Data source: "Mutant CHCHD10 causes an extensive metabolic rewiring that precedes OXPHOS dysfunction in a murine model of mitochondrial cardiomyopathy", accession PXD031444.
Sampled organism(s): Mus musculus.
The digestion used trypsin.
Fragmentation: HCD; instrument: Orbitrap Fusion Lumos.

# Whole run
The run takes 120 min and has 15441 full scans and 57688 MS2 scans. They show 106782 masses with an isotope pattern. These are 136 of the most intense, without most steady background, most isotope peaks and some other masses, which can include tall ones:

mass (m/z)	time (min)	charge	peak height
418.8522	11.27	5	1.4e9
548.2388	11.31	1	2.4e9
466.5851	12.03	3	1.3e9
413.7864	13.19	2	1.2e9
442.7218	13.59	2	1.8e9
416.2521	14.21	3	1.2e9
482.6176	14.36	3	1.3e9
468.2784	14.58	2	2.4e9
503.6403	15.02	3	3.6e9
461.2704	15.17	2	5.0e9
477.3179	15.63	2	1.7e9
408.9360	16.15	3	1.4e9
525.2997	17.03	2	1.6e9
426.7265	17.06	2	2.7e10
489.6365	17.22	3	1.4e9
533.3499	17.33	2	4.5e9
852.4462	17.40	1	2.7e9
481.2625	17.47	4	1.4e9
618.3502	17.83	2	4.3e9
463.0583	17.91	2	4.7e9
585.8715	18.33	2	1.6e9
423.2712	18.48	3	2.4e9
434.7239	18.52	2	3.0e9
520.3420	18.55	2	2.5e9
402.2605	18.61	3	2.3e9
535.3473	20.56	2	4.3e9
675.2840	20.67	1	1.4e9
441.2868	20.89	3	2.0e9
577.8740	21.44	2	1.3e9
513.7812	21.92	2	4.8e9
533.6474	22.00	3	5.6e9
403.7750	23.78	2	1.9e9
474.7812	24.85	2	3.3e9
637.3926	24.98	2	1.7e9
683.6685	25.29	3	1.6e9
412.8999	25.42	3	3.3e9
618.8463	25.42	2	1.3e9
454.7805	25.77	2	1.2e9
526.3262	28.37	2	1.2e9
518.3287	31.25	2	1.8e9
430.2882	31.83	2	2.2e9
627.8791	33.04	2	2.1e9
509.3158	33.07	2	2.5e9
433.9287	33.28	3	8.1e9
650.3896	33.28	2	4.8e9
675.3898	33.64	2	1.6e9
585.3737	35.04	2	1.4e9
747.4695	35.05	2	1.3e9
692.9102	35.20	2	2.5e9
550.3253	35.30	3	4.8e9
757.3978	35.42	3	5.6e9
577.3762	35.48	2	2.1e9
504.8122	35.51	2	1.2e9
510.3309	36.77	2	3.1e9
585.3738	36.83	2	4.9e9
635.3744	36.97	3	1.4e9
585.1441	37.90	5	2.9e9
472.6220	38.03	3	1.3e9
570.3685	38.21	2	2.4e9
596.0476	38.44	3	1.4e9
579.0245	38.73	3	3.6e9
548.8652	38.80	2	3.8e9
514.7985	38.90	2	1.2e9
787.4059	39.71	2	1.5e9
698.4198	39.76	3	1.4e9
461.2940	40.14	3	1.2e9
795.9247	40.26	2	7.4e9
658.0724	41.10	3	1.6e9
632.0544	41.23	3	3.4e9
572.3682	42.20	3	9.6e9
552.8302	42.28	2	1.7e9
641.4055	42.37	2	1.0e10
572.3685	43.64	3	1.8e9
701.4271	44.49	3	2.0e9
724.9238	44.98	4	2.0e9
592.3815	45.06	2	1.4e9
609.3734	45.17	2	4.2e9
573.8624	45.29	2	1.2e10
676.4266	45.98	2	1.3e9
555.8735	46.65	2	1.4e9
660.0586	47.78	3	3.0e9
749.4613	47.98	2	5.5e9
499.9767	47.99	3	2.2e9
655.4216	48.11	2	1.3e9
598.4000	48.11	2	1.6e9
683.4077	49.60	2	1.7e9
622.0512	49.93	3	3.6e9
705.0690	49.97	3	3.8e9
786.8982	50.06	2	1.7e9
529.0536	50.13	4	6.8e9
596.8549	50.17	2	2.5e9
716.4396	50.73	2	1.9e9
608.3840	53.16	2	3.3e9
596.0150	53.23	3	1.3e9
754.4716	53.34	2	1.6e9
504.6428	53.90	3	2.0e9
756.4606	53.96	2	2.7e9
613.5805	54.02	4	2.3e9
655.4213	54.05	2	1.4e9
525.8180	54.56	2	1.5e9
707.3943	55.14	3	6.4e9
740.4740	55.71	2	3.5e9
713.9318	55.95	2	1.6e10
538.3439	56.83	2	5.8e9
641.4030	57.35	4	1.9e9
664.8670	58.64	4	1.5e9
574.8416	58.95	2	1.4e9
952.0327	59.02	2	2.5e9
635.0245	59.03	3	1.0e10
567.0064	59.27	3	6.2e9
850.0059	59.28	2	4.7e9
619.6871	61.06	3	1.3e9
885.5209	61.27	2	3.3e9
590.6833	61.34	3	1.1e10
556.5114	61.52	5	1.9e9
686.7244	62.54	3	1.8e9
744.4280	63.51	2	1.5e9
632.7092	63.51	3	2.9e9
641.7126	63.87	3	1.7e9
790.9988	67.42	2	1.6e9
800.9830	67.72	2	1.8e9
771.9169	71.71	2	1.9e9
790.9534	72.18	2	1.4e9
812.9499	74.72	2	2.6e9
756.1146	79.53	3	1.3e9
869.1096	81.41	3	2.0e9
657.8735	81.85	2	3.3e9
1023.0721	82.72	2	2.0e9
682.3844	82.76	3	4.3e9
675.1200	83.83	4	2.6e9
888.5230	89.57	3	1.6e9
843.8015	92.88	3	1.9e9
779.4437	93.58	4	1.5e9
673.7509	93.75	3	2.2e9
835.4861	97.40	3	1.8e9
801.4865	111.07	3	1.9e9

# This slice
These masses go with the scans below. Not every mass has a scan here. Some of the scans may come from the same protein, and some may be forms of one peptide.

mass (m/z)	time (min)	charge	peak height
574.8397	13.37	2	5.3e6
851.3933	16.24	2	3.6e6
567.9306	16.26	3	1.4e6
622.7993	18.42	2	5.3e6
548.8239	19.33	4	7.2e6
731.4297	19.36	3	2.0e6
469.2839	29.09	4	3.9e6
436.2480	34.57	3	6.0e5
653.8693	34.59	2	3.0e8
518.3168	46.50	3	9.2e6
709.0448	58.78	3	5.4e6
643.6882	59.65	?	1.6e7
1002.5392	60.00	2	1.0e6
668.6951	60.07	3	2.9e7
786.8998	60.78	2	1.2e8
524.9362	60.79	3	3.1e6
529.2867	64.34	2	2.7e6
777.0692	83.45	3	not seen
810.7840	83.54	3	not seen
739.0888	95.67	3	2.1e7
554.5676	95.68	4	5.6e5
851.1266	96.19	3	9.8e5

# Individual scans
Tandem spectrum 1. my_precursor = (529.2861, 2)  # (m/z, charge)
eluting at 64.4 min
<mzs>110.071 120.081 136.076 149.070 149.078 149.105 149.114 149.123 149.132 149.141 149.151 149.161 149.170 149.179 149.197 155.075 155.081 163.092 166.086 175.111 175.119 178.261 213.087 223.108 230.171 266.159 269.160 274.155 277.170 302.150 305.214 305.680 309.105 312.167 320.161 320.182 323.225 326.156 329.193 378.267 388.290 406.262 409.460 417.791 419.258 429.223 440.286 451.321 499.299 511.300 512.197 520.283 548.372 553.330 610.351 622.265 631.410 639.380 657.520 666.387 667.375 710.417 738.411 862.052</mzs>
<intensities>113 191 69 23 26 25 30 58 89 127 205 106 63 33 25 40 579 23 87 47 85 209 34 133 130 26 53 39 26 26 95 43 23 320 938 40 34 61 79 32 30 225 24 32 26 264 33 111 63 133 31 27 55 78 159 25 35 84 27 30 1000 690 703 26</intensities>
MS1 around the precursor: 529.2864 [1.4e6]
Peptide call: [+304.2071]-TFGGAPGF (99%)
Ions assigned: b4 = 667.375; y3 = 320.161; b5 = 738.411; a5 = 710.417; int. PG = 155.081; b1 = 406.262; imm(F) = 120.081; b3 = 610.351; y2 = 223.108; whole tag = 305.214; y1 = 166.086; a4 = 639.380; b2 = 553.330; a1 = 378.267; p-H2O^2 = 520.283; y3-H2O = 302.150

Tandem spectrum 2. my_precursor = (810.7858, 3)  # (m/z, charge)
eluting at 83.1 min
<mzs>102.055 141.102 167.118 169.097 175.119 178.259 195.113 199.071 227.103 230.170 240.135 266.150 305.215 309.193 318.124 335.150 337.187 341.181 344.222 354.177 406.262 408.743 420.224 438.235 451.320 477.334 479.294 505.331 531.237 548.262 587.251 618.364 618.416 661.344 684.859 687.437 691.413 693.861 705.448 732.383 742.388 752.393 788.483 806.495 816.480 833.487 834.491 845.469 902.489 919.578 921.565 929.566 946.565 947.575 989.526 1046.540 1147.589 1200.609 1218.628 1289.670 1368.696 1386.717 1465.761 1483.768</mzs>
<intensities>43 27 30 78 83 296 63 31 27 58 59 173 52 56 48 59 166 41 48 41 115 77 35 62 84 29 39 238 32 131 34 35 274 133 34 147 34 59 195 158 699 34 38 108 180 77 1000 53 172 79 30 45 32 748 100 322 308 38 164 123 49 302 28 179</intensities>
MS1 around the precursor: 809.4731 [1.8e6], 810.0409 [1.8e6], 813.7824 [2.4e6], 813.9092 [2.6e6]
Peptide call: [+304.2071]-TVLSELPPAATGSGLAINVC[+57.0215]R (99%)
Ions assigned: b5 = 834.491; b6 = 947.575; y15^2 = 742.388; y10 = 1046.540; y11 = 1147.589; y14 = 1386.717; b3 = 618.416; b2 = 505.331; b4 = 705.448; b5-H2O = 816.480; y15 = 1483.768; int. PPA = 266.150; y8 = 902.489; int. PPAA = 337.187; y12 = 1218.628; y6 = 732.383; b4-H2O = 687.437; y5 = 661.344; y4 = 548.262; y13 = 1289.670; b1 = 406.262; a5 = 806.495; y9 = 989.526; y1 = 175.119; a6 = 919.578; int. PA = 169.097; int. PP = 195.113; int. PPAAT = 438.235; y14^2 = 693.861; int. PAA = 240.135; y2 = 335.150; y7 = 845.469; whole tag = 305.215; y14-H2O = 1368.696; y2-NH3 = 318.124; b6-H2O = 929.566; imm(E) = 102.055; int. PAAT = 341.181; y12-H2O = 1200.609; y14-H2O^2 = 684.859; y4-NH3 = 531.237; int. PP-CO = 167.118; a2 = 477.334; y15-H2O = 1465.761; int. PA-CO = 141.102

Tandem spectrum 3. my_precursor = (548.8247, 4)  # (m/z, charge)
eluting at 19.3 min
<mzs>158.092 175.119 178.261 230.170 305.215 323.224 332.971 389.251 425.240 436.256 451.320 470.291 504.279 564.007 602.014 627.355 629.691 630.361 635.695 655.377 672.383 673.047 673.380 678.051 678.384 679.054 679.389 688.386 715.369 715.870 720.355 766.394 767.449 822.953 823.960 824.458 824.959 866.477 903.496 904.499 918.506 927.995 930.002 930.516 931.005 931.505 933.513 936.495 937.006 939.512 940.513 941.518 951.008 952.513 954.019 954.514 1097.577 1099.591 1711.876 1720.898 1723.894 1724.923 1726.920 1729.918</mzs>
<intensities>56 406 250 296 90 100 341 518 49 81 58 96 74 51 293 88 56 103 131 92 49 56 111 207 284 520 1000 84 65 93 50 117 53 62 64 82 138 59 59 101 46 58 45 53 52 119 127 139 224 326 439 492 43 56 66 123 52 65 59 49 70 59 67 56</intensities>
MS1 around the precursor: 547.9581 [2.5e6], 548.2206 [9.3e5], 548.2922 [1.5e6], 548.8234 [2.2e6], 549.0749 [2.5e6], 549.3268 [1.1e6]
Peptide call: [+304.2071]-SK[+304.2071]DK[+304.2071]TSEDTIR (99%)
Ions assigned: y3 = 389.251; y1 = 175.119; b8^3 = 602.014; b9^3 = 635.695; b3^2 = 470.291; whole tag = 305.215; y8^2 = 627.355; y4 = 504.279; y1-NH3 = 158.092; y6 = 720.355

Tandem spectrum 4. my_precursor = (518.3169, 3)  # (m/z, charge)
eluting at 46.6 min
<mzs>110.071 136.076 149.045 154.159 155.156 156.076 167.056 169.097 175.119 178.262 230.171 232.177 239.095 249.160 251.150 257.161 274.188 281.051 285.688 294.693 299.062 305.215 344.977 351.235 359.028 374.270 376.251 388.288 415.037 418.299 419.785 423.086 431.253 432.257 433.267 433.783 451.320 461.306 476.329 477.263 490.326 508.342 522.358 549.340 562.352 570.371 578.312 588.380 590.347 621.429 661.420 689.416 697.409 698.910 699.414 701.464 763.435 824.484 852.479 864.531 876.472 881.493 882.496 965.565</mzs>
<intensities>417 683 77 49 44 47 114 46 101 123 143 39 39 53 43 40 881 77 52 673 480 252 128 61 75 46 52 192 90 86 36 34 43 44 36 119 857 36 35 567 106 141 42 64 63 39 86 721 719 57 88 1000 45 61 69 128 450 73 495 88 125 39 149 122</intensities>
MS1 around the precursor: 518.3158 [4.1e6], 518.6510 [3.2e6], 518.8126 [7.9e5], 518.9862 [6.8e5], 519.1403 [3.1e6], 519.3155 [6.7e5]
Peptide call: [+304.2071]-GDIVYIHK[+304.2071] (99%)
Ions assigned: b4 = 689.416; y1 = 451.320; y2 = 588.380; b3 = 590.347; imm(Y) = 136.076; y2^2 = 294.693; b2 = 477.263; b5 = 852.479; imm(H) = 110.071; whole tag = 305.215; y3 = 701.464; b6 = 965.565; a4 = 661.420; y4 = 864.531; a5 = 824.484; a3 = 562.352; y3^2 = 351.235; int. IH = 251.150; y2-H2O = 570.371

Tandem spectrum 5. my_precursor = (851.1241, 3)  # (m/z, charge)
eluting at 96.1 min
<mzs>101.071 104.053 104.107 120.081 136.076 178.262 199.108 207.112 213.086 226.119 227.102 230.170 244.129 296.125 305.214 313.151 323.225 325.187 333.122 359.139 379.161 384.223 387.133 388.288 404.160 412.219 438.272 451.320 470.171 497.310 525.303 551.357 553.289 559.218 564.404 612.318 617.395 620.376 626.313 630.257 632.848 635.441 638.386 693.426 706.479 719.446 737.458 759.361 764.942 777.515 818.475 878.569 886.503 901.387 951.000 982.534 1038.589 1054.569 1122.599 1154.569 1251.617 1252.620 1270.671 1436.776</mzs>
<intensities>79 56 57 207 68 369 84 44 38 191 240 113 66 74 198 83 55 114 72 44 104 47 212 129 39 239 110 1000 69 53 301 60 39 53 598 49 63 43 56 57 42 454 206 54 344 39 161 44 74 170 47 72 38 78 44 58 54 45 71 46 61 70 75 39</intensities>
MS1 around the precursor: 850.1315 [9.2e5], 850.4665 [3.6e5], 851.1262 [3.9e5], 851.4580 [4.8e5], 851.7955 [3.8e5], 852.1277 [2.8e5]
Peptide call: SPQVILVNMASFPEC[+57.0215]TAAAIK[+304.2071] (99%)
Ions assigned: y1 = 451.320; y2 = 564.404; y3 = 635.441; y4 = 706.479; b5 = 525.303; int. PE = 227.102; b4 = 412.219; int. PEC[+57.0215] = 387.133; imm(F) = 120.081; b6 = 638.386; whole tag = 305.214; int. PQ = 226.119; y5 = 777.515; b7 = 737.458; int. PQV = 325.187; int. PQVI = 438.272; int. PE-CO = 199.108; b3 = 313.151; imm(Q) = 101.071; b3-NH3 = 296.125; int. C[+57.0215]TA = 333.122; y6 = 878.569; b11-H2O = 1122.599; int. TAA = 244.129; int. PQVIL = 551.357; b9 = 982.534; int. PEC[+57.0215]TAA = 630.257; imm(M) = 104.053; y7 = 1038.589; int. PEC[+57.0215]TA = 559.218; a5 = 497.310; a4 = 384.223; b6-H2O = 620.376; y9^2 = 632.848; int. NMAS = 404.160; b7-H2O = 719.446

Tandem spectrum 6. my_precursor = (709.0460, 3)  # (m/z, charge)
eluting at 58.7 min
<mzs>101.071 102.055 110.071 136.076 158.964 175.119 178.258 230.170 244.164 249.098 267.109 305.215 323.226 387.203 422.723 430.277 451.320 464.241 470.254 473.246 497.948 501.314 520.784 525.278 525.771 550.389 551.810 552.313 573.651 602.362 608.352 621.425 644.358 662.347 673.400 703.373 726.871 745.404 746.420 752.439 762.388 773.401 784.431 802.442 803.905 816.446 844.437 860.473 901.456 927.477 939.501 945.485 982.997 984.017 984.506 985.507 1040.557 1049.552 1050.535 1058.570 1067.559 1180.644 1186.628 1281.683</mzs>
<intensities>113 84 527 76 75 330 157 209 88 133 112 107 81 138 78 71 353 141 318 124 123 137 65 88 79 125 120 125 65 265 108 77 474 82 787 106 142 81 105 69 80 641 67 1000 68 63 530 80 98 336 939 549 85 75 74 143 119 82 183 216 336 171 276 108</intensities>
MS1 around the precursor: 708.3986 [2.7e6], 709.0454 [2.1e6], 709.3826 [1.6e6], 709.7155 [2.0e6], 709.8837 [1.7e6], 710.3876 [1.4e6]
Peptide call: no confident match

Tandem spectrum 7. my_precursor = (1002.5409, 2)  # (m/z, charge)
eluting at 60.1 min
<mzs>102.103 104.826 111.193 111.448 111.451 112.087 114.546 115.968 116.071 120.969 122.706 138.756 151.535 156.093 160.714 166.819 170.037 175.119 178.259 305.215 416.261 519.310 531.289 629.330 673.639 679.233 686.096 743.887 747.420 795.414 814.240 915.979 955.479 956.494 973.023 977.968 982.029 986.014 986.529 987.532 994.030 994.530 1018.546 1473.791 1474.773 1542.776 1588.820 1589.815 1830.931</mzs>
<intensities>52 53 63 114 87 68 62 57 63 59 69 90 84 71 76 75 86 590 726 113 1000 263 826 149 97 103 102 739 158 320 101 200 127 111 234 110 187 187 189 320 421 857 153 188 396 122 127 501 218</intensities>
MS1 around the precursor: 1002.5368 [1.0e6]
Peptide call: [+304.2071]-VDVERDNLIDDLQR (90%)
Ions assigned: y3 = 416.261; p-NH3^2 iso1 = 994.530; y4 = 531.289; y1 = 175.119; p-NH3^2 = 994.030; b2 = 519.310; y8 = 986.529; b10 = 1473.791; b4 = 747.420; b6 = 1018.546; y10^2 = 629.330; b11 = 1588.820; whole tag = 305.215; imm(R-NH3) = 112.087

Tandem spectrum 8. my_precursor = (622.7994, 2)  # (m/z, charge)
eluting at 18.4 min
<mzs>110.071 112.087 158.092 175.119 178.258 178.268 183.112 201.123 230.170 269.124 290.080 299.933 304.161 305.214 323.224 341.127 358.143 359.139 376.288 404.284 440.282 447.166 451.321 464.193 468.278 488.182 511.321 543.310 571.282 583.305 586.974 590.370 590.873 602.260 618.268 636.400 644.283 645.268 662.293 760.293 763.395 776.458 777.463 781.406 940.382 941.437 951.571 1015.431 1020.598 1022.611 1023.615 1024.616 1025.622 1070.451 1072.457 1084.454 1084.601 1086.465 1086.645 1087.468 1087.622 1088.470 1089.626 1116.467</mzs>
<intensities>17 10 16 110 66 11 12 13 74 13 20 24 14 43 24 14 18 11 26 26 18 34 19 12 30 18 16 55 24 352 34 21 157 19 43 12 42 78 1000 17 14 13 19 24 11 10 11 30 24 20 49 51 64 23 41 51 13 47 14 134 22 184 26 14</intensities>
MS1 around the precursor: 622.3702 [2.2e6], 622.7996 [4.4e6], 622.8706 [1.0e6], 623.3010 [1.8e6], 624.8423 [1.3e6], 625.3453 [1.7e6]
Peptide call: [+304.2071]-YDPTC[+57.0215]ER (99%)
Ions assigned: y5 = 662.293; b2 = 583.305; y1 = 175.119; y5-NH3 = 645.268; whole tag = 305.214; y5-H2O = 644.283; y3-NH3 = 447.166; b1 = 468.278; b4 = 781.406; int. C[+57.0215]E = 290.080; int. PTC[+57.0215]E = 488.182; a1 = 440.282; y6-NH3 = 760.293; y1-NH3 = 158.092; b4-H2O = 763.395; y2 = 304.161; int. PTC[+57.0215]-H2O = 341.127; y3 = 464.193; int. PTC[+57.0215] = 359.139; imm(R-NH3) = 112.087; b5 = 941.437

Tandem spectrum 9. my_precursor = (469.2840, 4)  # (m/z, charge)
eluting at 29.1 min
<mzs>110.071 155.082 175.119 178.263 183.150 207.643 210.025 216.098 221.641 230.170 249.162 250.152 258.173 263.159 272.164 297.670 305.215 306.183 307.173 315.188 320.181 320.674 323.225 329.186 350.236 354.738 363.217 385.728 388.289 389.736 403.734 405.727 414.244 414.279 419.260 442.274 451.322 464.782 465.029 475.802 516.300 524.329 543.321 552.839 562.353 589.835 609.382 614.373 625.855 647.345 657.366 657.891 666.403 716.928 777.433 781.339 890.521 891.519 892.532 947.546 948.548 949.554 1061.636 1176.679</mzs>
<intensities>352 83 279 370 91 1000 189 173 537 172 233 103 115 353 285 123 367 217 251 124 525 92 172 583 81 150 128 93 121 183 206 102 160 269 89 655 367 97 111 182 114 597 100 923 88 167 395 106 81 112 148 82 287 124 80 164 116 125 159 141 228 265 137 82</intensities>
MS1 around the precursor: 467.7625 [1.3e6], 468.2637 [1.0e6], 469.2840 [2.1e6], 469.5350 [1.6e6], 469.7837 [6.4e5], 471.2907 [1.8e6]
Peptide call: [+304.2071]-HTNLGPLETK[+304.2071]R (99%)
Ions assigned: y7^2 = 552.839; b1 = 442.274; y6^2 = 524.329; b3^2 = 329.186; b1^2 = 221.641; b3-H2O^2 = 320.181; y8^2 = 609.382; whole tag = 305.215; b2-H2O^2 = 263.159; imm(H) = 110.071; y9^2 = 666.403; b2^2 = 272.164; y1 = 175.119; a1 = 414.279; y5^2 = 475.802; int. TN = 216.098; b5^2 = 414.244; y3^2 = 354.738; b3 = 657.366; y10^2 = 716.928; p-NH3^4 = 465.029; b5-NH3^2 = 405.727; b2 = 543.321; p-H2O^4 = 464.782; b4^2 = 385.728; b3-NH3^2 = 320.674; y4^2 = 419.260; int. GP = 155.082; y9-NH3^2 = 657.891

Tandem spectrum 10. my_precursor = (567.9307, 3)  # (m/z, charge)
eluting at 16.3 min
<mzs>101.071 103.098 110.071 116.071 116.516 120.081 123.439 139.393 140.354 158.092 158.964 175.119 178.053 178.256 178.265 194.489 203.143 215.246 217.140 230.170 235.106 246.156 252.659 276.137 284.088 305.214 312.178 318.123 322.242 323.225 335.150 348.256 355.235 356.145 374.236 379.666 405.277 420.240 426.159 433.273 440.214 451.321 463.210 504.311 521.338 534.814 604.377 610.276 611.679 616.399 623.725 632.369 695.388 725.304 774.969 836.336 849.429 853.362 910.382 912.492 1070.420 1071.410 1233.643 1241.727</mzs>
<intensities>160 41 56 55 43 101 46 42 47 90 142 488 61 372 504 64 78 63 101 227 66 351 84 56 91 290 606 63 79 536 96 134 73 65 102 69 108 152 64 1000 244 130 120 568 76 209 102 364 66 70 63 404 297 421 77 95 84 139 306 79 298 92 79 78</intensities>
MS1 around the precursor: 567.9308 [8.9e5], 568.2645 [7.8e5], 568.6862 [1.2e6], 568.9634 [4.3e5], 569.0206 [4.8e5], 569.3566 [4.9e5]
Peptide call: [+304.2071]-QAQC[+57.0215]GQDFQC[+57.0215]R (99%)
Ions assigned: b1 = 433.273; b2 = 504.311; y1 = 175.119; y5 = 725.304; b3 = 632.369; y4 = 610.276; y7 = 910.382; y8 = 1070.420; whole tag = 305.214; imm(Q) = 101.071; y6 = 853.362; y3 = 463.210; a1 = 405.277; a3 = 604.377; imm(F) = 120.081; y2 = 335.150; y6-NH3 = 836.336; y1-NH3 = 158.092; b5 = 849.429; y2-NH3 = 318.123; int. FQ = 276.137

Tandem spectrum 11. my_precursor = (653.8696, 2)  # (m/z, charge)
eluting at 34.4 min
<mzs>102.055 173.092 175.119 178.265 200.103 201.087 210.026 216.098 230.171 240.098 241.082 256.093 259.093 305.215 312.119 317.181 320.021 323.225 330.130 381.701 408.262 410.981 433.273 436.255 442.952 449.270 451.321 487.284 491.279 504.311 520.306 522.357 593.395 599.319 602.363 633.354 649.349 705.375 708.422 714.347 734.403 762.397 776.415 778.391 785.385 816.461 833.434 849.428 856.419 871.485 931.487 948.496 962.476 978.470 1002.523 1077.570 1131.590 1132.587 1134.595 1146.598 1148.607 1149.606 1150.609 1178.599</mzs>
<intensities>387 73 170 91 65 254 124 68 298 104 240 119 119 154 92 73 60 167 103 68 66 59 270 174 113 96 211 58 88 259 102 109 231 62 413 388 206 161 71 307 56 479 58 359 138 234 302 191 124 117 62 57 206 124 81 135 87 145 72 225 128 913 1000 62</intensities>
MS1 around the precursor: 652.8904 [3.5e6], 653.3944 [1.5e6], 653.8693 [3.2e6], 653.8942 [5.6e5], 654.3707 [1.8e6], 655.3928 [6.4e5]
Peptide call: [+304.2071]-ADVDAATLAR (90%)
Ions assigned: y6 = 602.363; y8 = 816.461; y1 = 175.119; b4 = 705.375; whole tag = 305.215; b2 = 491.279; y9 = 931.487; b5 = 776.415; b7 = 948.496

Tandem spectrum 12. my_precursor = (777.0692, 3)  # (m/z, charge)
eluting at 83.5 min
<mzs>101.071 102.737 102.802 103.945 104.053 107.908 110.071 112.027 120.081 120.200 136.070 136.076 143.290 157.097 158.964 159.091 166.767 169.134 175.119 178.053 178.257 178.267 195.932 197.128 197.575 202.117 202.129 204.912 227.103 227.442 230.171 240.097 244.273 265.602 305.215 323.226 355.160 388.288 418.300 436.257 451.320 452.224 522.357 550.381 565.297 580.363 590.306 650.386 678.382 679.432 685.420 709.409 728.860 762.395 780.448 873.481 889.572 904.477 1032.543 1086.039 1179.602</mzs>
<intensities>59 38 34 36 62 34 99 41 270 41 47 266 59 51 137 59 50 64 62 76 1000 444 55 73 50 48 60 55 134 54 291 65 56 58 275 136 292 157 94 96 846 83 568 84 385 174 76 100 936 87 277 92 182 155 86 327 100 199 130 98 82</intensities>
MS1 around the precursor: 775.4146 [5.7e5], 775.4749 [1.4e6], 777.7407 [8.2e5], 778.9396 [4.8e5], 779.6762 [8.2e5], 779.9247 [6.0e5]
Peptide call: [+304.2071]-MELPEQFNYGMYAK[+304.2071] (99%)
Ions assigned: b3 = 678.382; y1 = 451.320; y2 = 522.357; b2 = 565.297; y5 = 873.481; int. PEQ = 355.160; y3 = 685.420; whole tag = 305.215; imm(F) = 120.081; imm(Y) = 136.076; b5 = 904.477; int. PE = 227.103; b6 = 1032.543; a3 = 650.386; b1 = 436.257; b7 = 1179.602; imm(M) = 104.053; imm(Q) = 101.071

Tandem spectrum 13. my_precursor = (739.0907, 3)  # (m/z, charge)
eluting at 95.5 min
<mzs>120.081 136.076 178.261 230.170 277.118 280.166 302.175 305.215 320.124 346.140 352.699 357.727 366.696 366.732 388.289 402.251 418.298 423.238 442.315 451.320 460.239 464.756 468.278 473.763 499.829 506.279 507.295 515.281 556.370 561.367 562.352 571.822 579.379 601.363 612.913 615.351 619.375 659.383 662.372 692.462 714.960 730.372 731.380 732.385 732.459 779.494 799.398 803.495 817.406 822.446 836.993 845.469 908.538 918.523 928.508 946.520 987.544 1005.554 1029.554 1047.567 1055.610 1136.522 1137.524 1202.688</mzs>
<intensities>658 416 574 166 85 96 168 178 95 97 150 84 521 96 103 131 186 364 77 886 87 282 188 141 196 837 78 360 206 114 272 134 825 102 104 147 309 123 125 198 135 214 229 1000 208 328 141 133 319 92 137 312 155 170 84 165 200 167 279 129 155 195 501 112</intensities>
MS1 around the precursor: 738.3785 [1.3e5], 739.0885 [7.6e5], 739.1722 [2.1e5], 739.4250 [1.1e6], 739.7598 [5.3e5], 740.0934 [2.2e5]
Peptide call: [+304.2071]-SNPELTTLFESIQK[+304.2071] (99%)
Ions assigned: b4 = 732.385; y1 = 451.320; y2 = 579.379; imm(F) = 120.081; y4 = 779.494; b5 = 845.469; b7-H2O = 1029.554; y2-NH3 = 562.352; y3 = 692.462; whole tag = 305.215; a6 = 918.523; b6 = 946.520; y6 = 1055.610; y5 = 908.538; b7 = 1047.567; y2-H2O = 561.367; b6-H2O = 928.508

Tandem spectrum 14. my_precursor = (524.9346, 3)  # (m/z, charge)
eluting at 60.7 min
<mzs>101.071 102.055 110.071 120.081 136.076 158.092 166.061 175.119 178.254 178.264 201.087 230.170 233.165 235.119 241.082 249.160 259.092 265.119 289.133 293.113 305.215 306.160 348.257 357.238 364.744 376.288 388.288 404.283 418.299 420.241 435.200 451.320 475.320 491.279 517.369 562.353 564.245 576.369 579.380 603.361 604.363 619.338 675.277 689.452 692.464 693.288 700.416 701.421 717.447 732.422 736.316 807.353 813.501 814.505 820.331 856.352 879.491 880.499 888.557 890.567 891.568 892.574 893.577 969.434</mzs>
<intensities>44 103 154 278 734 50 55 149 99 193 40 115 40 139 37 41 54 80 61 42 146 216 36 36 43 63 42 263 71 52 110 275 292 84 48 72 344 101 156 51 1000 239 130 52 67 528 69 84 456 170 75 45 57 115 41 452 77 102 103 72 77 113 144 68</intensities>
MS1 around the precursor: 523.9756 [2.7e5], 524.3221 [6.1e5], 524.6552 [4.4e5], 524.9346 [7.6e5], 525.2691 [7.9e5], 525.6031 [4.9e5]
Peptide call: [+304.2071]-VAELYEEEMR (99%)
Ions assigned: b3 = 604.363; imm(Y) = 136.076; y5 = 693.288; b4 = 717.447; y6 = 856.352; y4 = 564.245; b2 = 475.320; b1 = 404.283; y2 = 306.160; y1 = 175.119; whole tag = 305.215; y5-H2O = 675.277; y3 = 435.200; imm(E) = 102.055; a3 = 576.369; int. YE-CO = 265.119; y7 = 969.434; a1 = 376.288; y2-NH3 = 289.133; int. EE = 259.092; a4 = 689.452; y1-NH3 = 158.092; int. YE = 293.113; int. AE = 201.087; int. EE-H2O = 241.082
Probably mixed in: [+304.2071]-DAQLFIQK[+304.2071]/3 at m/z 524.32, with y1 = 451.320; b2 = 491.279; y2 = 579.380; b3 = 619.338; y3 = 692.464; b4 = 732.422; b5 = 879.491

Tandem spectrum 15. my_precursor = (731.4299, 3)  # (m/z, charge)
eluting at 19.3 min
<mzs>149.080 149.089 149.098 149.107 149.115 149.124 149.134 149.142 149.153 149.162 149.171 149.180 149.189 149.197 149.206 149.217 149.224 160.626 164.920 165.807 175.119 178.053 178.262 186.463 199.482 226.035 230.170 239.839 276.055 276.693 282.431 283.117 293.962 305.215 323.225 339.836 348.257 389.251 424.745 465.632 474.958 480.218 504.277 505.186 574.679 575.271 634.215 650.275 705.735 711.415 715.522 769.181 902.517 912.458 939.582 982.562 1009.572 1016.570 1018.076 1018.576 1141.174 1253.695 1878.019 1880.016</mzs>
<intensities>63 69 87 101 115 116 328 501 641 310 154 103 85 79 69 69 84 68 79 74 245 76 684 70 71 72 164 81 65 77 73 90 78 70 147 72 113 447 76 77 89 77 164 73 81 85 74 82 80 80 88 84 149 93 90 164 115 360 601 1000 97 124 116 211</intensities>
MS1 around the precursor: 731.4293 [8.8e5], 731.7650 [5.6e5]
The same neutral mass as scan 3, in a different charge state and at about the same time. The peaks in common include that scan's y1, y3 and y4.
Peptide call: [+304.2071]-SK[+304.2071]DK[+304.2071]TSEDTIR (90%)
Ions assigned: y3 = 389.251; y1 = 175.119; y4 = 504.277; b8^2 = 902.517; y8 = 1253.695; b10^2 = 1009.572; b3 = 939.582; whole tag = 305.215

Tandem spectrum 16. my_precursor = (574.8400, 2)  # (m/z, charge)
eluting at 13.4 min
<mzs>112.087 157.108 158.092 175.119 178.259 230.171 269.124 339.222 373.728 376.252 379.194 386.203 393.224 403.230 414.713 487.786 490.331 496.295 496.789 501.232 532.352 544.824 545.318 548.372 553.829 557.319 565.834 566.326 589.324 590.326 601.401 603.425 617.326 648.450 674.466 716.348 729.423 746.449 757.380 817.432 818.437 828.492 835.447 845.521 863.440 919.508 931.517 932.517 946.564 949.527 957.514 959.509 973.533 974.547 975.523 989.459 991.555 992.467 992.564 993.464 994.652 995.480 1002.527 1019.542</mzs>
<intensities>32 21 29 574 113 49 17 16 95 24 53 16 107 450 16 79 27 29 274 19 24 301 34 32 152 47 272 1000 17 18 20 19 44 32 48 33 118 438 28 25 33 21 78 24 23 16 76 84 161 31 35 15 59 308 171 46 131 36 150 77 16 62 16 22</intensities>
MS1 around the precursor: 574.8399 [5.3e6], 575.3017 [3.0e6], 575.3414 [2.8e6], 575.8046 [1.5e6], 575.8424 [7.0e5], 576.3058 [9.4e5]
Peptide call: [+304.2071]-ARVDVER (95%)
Ions assigned: p-NH3^2 = 566.326; y1 = 175.119; y3 = 403.230; b4 = 746.449; p-H2O^2 = 565.834; b4-NH3 = 729.423; b4^2 = 373.728; b6^2 = 487.786; y5 = 617.326; imm(R-NH3) = 112.087; y1-NH3 = 158.092; b5 = 845.521; b2 = 532.352; b1 = 376.252; b5-NH3 = 828.492; y1-H2O = 157.108; a3 = 603.425; y4-NH3 = 501.232; y3-NH3 = 386.203

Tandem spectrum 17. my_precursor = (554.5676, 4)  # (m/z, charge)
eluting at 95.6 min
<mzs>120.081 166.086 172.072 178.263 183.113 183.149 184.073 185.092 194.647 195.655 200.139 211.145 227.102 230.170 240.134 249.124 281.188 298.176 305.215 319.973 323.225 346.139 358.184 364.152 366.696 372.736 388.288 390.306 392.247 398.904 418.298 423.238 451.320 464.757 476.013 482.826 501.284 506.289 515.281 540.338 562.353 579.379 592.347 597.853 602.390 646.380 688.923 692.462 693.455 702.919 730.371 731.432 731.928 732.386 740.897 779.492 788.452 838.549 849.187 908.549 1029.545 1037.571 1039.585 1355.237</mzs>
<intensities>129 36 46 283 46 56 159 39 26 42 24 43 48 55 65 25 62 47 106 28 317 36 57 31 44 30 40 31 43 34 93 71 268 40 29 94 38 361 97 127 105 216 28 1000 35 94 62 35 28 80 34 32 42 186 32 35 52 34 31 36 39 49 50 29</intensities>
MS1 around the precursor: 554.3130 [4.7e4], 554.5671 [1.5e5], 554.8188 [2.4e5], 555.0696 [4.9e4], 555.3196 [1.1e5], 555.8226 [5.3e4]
Same neutral mass as scan 13, in a different charge state and at about the same time. Recurring here: scan 13's b4, y1, y2, y3 and y4.
Peptide call: [+304.2071]-SNPELTTLFESIQK[+304.2071] (99%)
Ions assigned: b2 = 506.289; y1 = 451.320; y2 = 579.379; b4 = 732.386; imm(F) = 120.081; whole tag = 305.215; y2-NH3 = 562.353; b1 = 392.247; b7-H2O = 1029.545; int. FES-H2O = 346.139; y4 = 779.492; y3 = 692.462; int. FES = 364.152

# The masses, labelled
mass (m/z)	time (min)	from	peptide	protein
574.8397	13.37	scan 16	[+304.2071]-ARVDVER	Des
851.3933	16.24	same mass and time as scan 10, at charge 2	[+304.2071]-QAQC[+57.0215]GQDFQC[+57.0215]R	C8a
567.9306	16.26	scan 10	[+304.2071]-QAQC[+57.0215]GQDFQC[+57.0215]R	C8a
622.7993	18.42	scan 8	[+304.2071]-YDPTC[+57.0215]ER	C8a
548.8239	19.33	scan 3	[+304.2071]-SK[+304.2071]DK[+304.2071]TSEDTIR	Mrrf
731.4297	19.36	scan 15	[+304.2071]-SK[+304.2071]DK[+304.2071]TSEDTIR	Mrrf
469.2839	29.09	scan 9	[+304.2071]-HTNLGPLETK[+304.2071]R	C8a
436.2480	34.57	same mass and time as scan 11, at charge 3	[+304.2071]-ADVDAATLAR	Des
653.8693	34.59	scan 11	[+304.2071]-ADVDAATLAR	Des
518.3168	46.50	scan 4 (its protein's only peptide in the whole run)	[+304.2071]-GDIVYIHK[+304.2071]	Sorbs3 (rests on one peptide)
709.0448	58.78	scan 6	unlabelled	-
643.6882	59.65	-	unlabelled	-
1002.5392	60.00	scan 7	[+304.2071]-VDVERDNLIDDLQR	Des
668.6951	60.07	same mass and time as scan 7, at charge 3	[+304.2071]-VDVERDNLIDDLQR	Des
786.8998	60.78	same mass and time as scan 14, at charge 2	[+304.2071]-VAELYEEEMR	Des
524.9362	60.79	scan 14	[+304.2071]-VAELYEEEMR	Des
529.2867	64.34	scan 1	[+304.2071]-TFGGAPGF	Des
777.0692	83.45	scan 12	[+304.2071]-MELPEQFNYGMYAK[+304.2071]	C8a
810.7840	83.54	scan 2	[+304.2071]-TVLSELPPAATGSGLAINVC[+57.0215]R	Cand2
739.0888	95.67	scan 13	[+304.2071]-SNPELTTLFESIQK[+304.2071]	Cand2
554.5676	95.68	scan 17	[+304.2071]-SNPELTTLFESIQK[+304.2071]	Cand2
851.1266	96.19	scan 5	SPQVILVNMASFPEC[+57.0215]TAAAIK[+304.2071]	Mrrf

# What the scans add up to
- Scans 1, 7, 11, 14 and 16: 5 peptides of Desmin (Des, P31001). These scans cover residues 17-24, 150-159, 173-188 and 212-221 of its 469 residues.
- Scans 2, 13 and 17: 2 peptides of Cullin-associated NEDD8-dissociated protein 2 (Cand2, Q6ZQ73). These scans cover residues 112-132 and 1208-1221 of its 1235 residues.
- Scans 3, 5 and 15: 2 peptides of Ribosome-recycling factor, mitochondrial (Mrrf, Q9D6S7). These scans cover residues 140-160 and 222-232 of its 262 residues.
- Scans 8, 9, 10 and 12: 4 peptides of Complement component C8 alpha chain (C8a, Q8K182). These scans cover residues 93-103, 190-196, 319-332 and 470-480 of its 587 residues.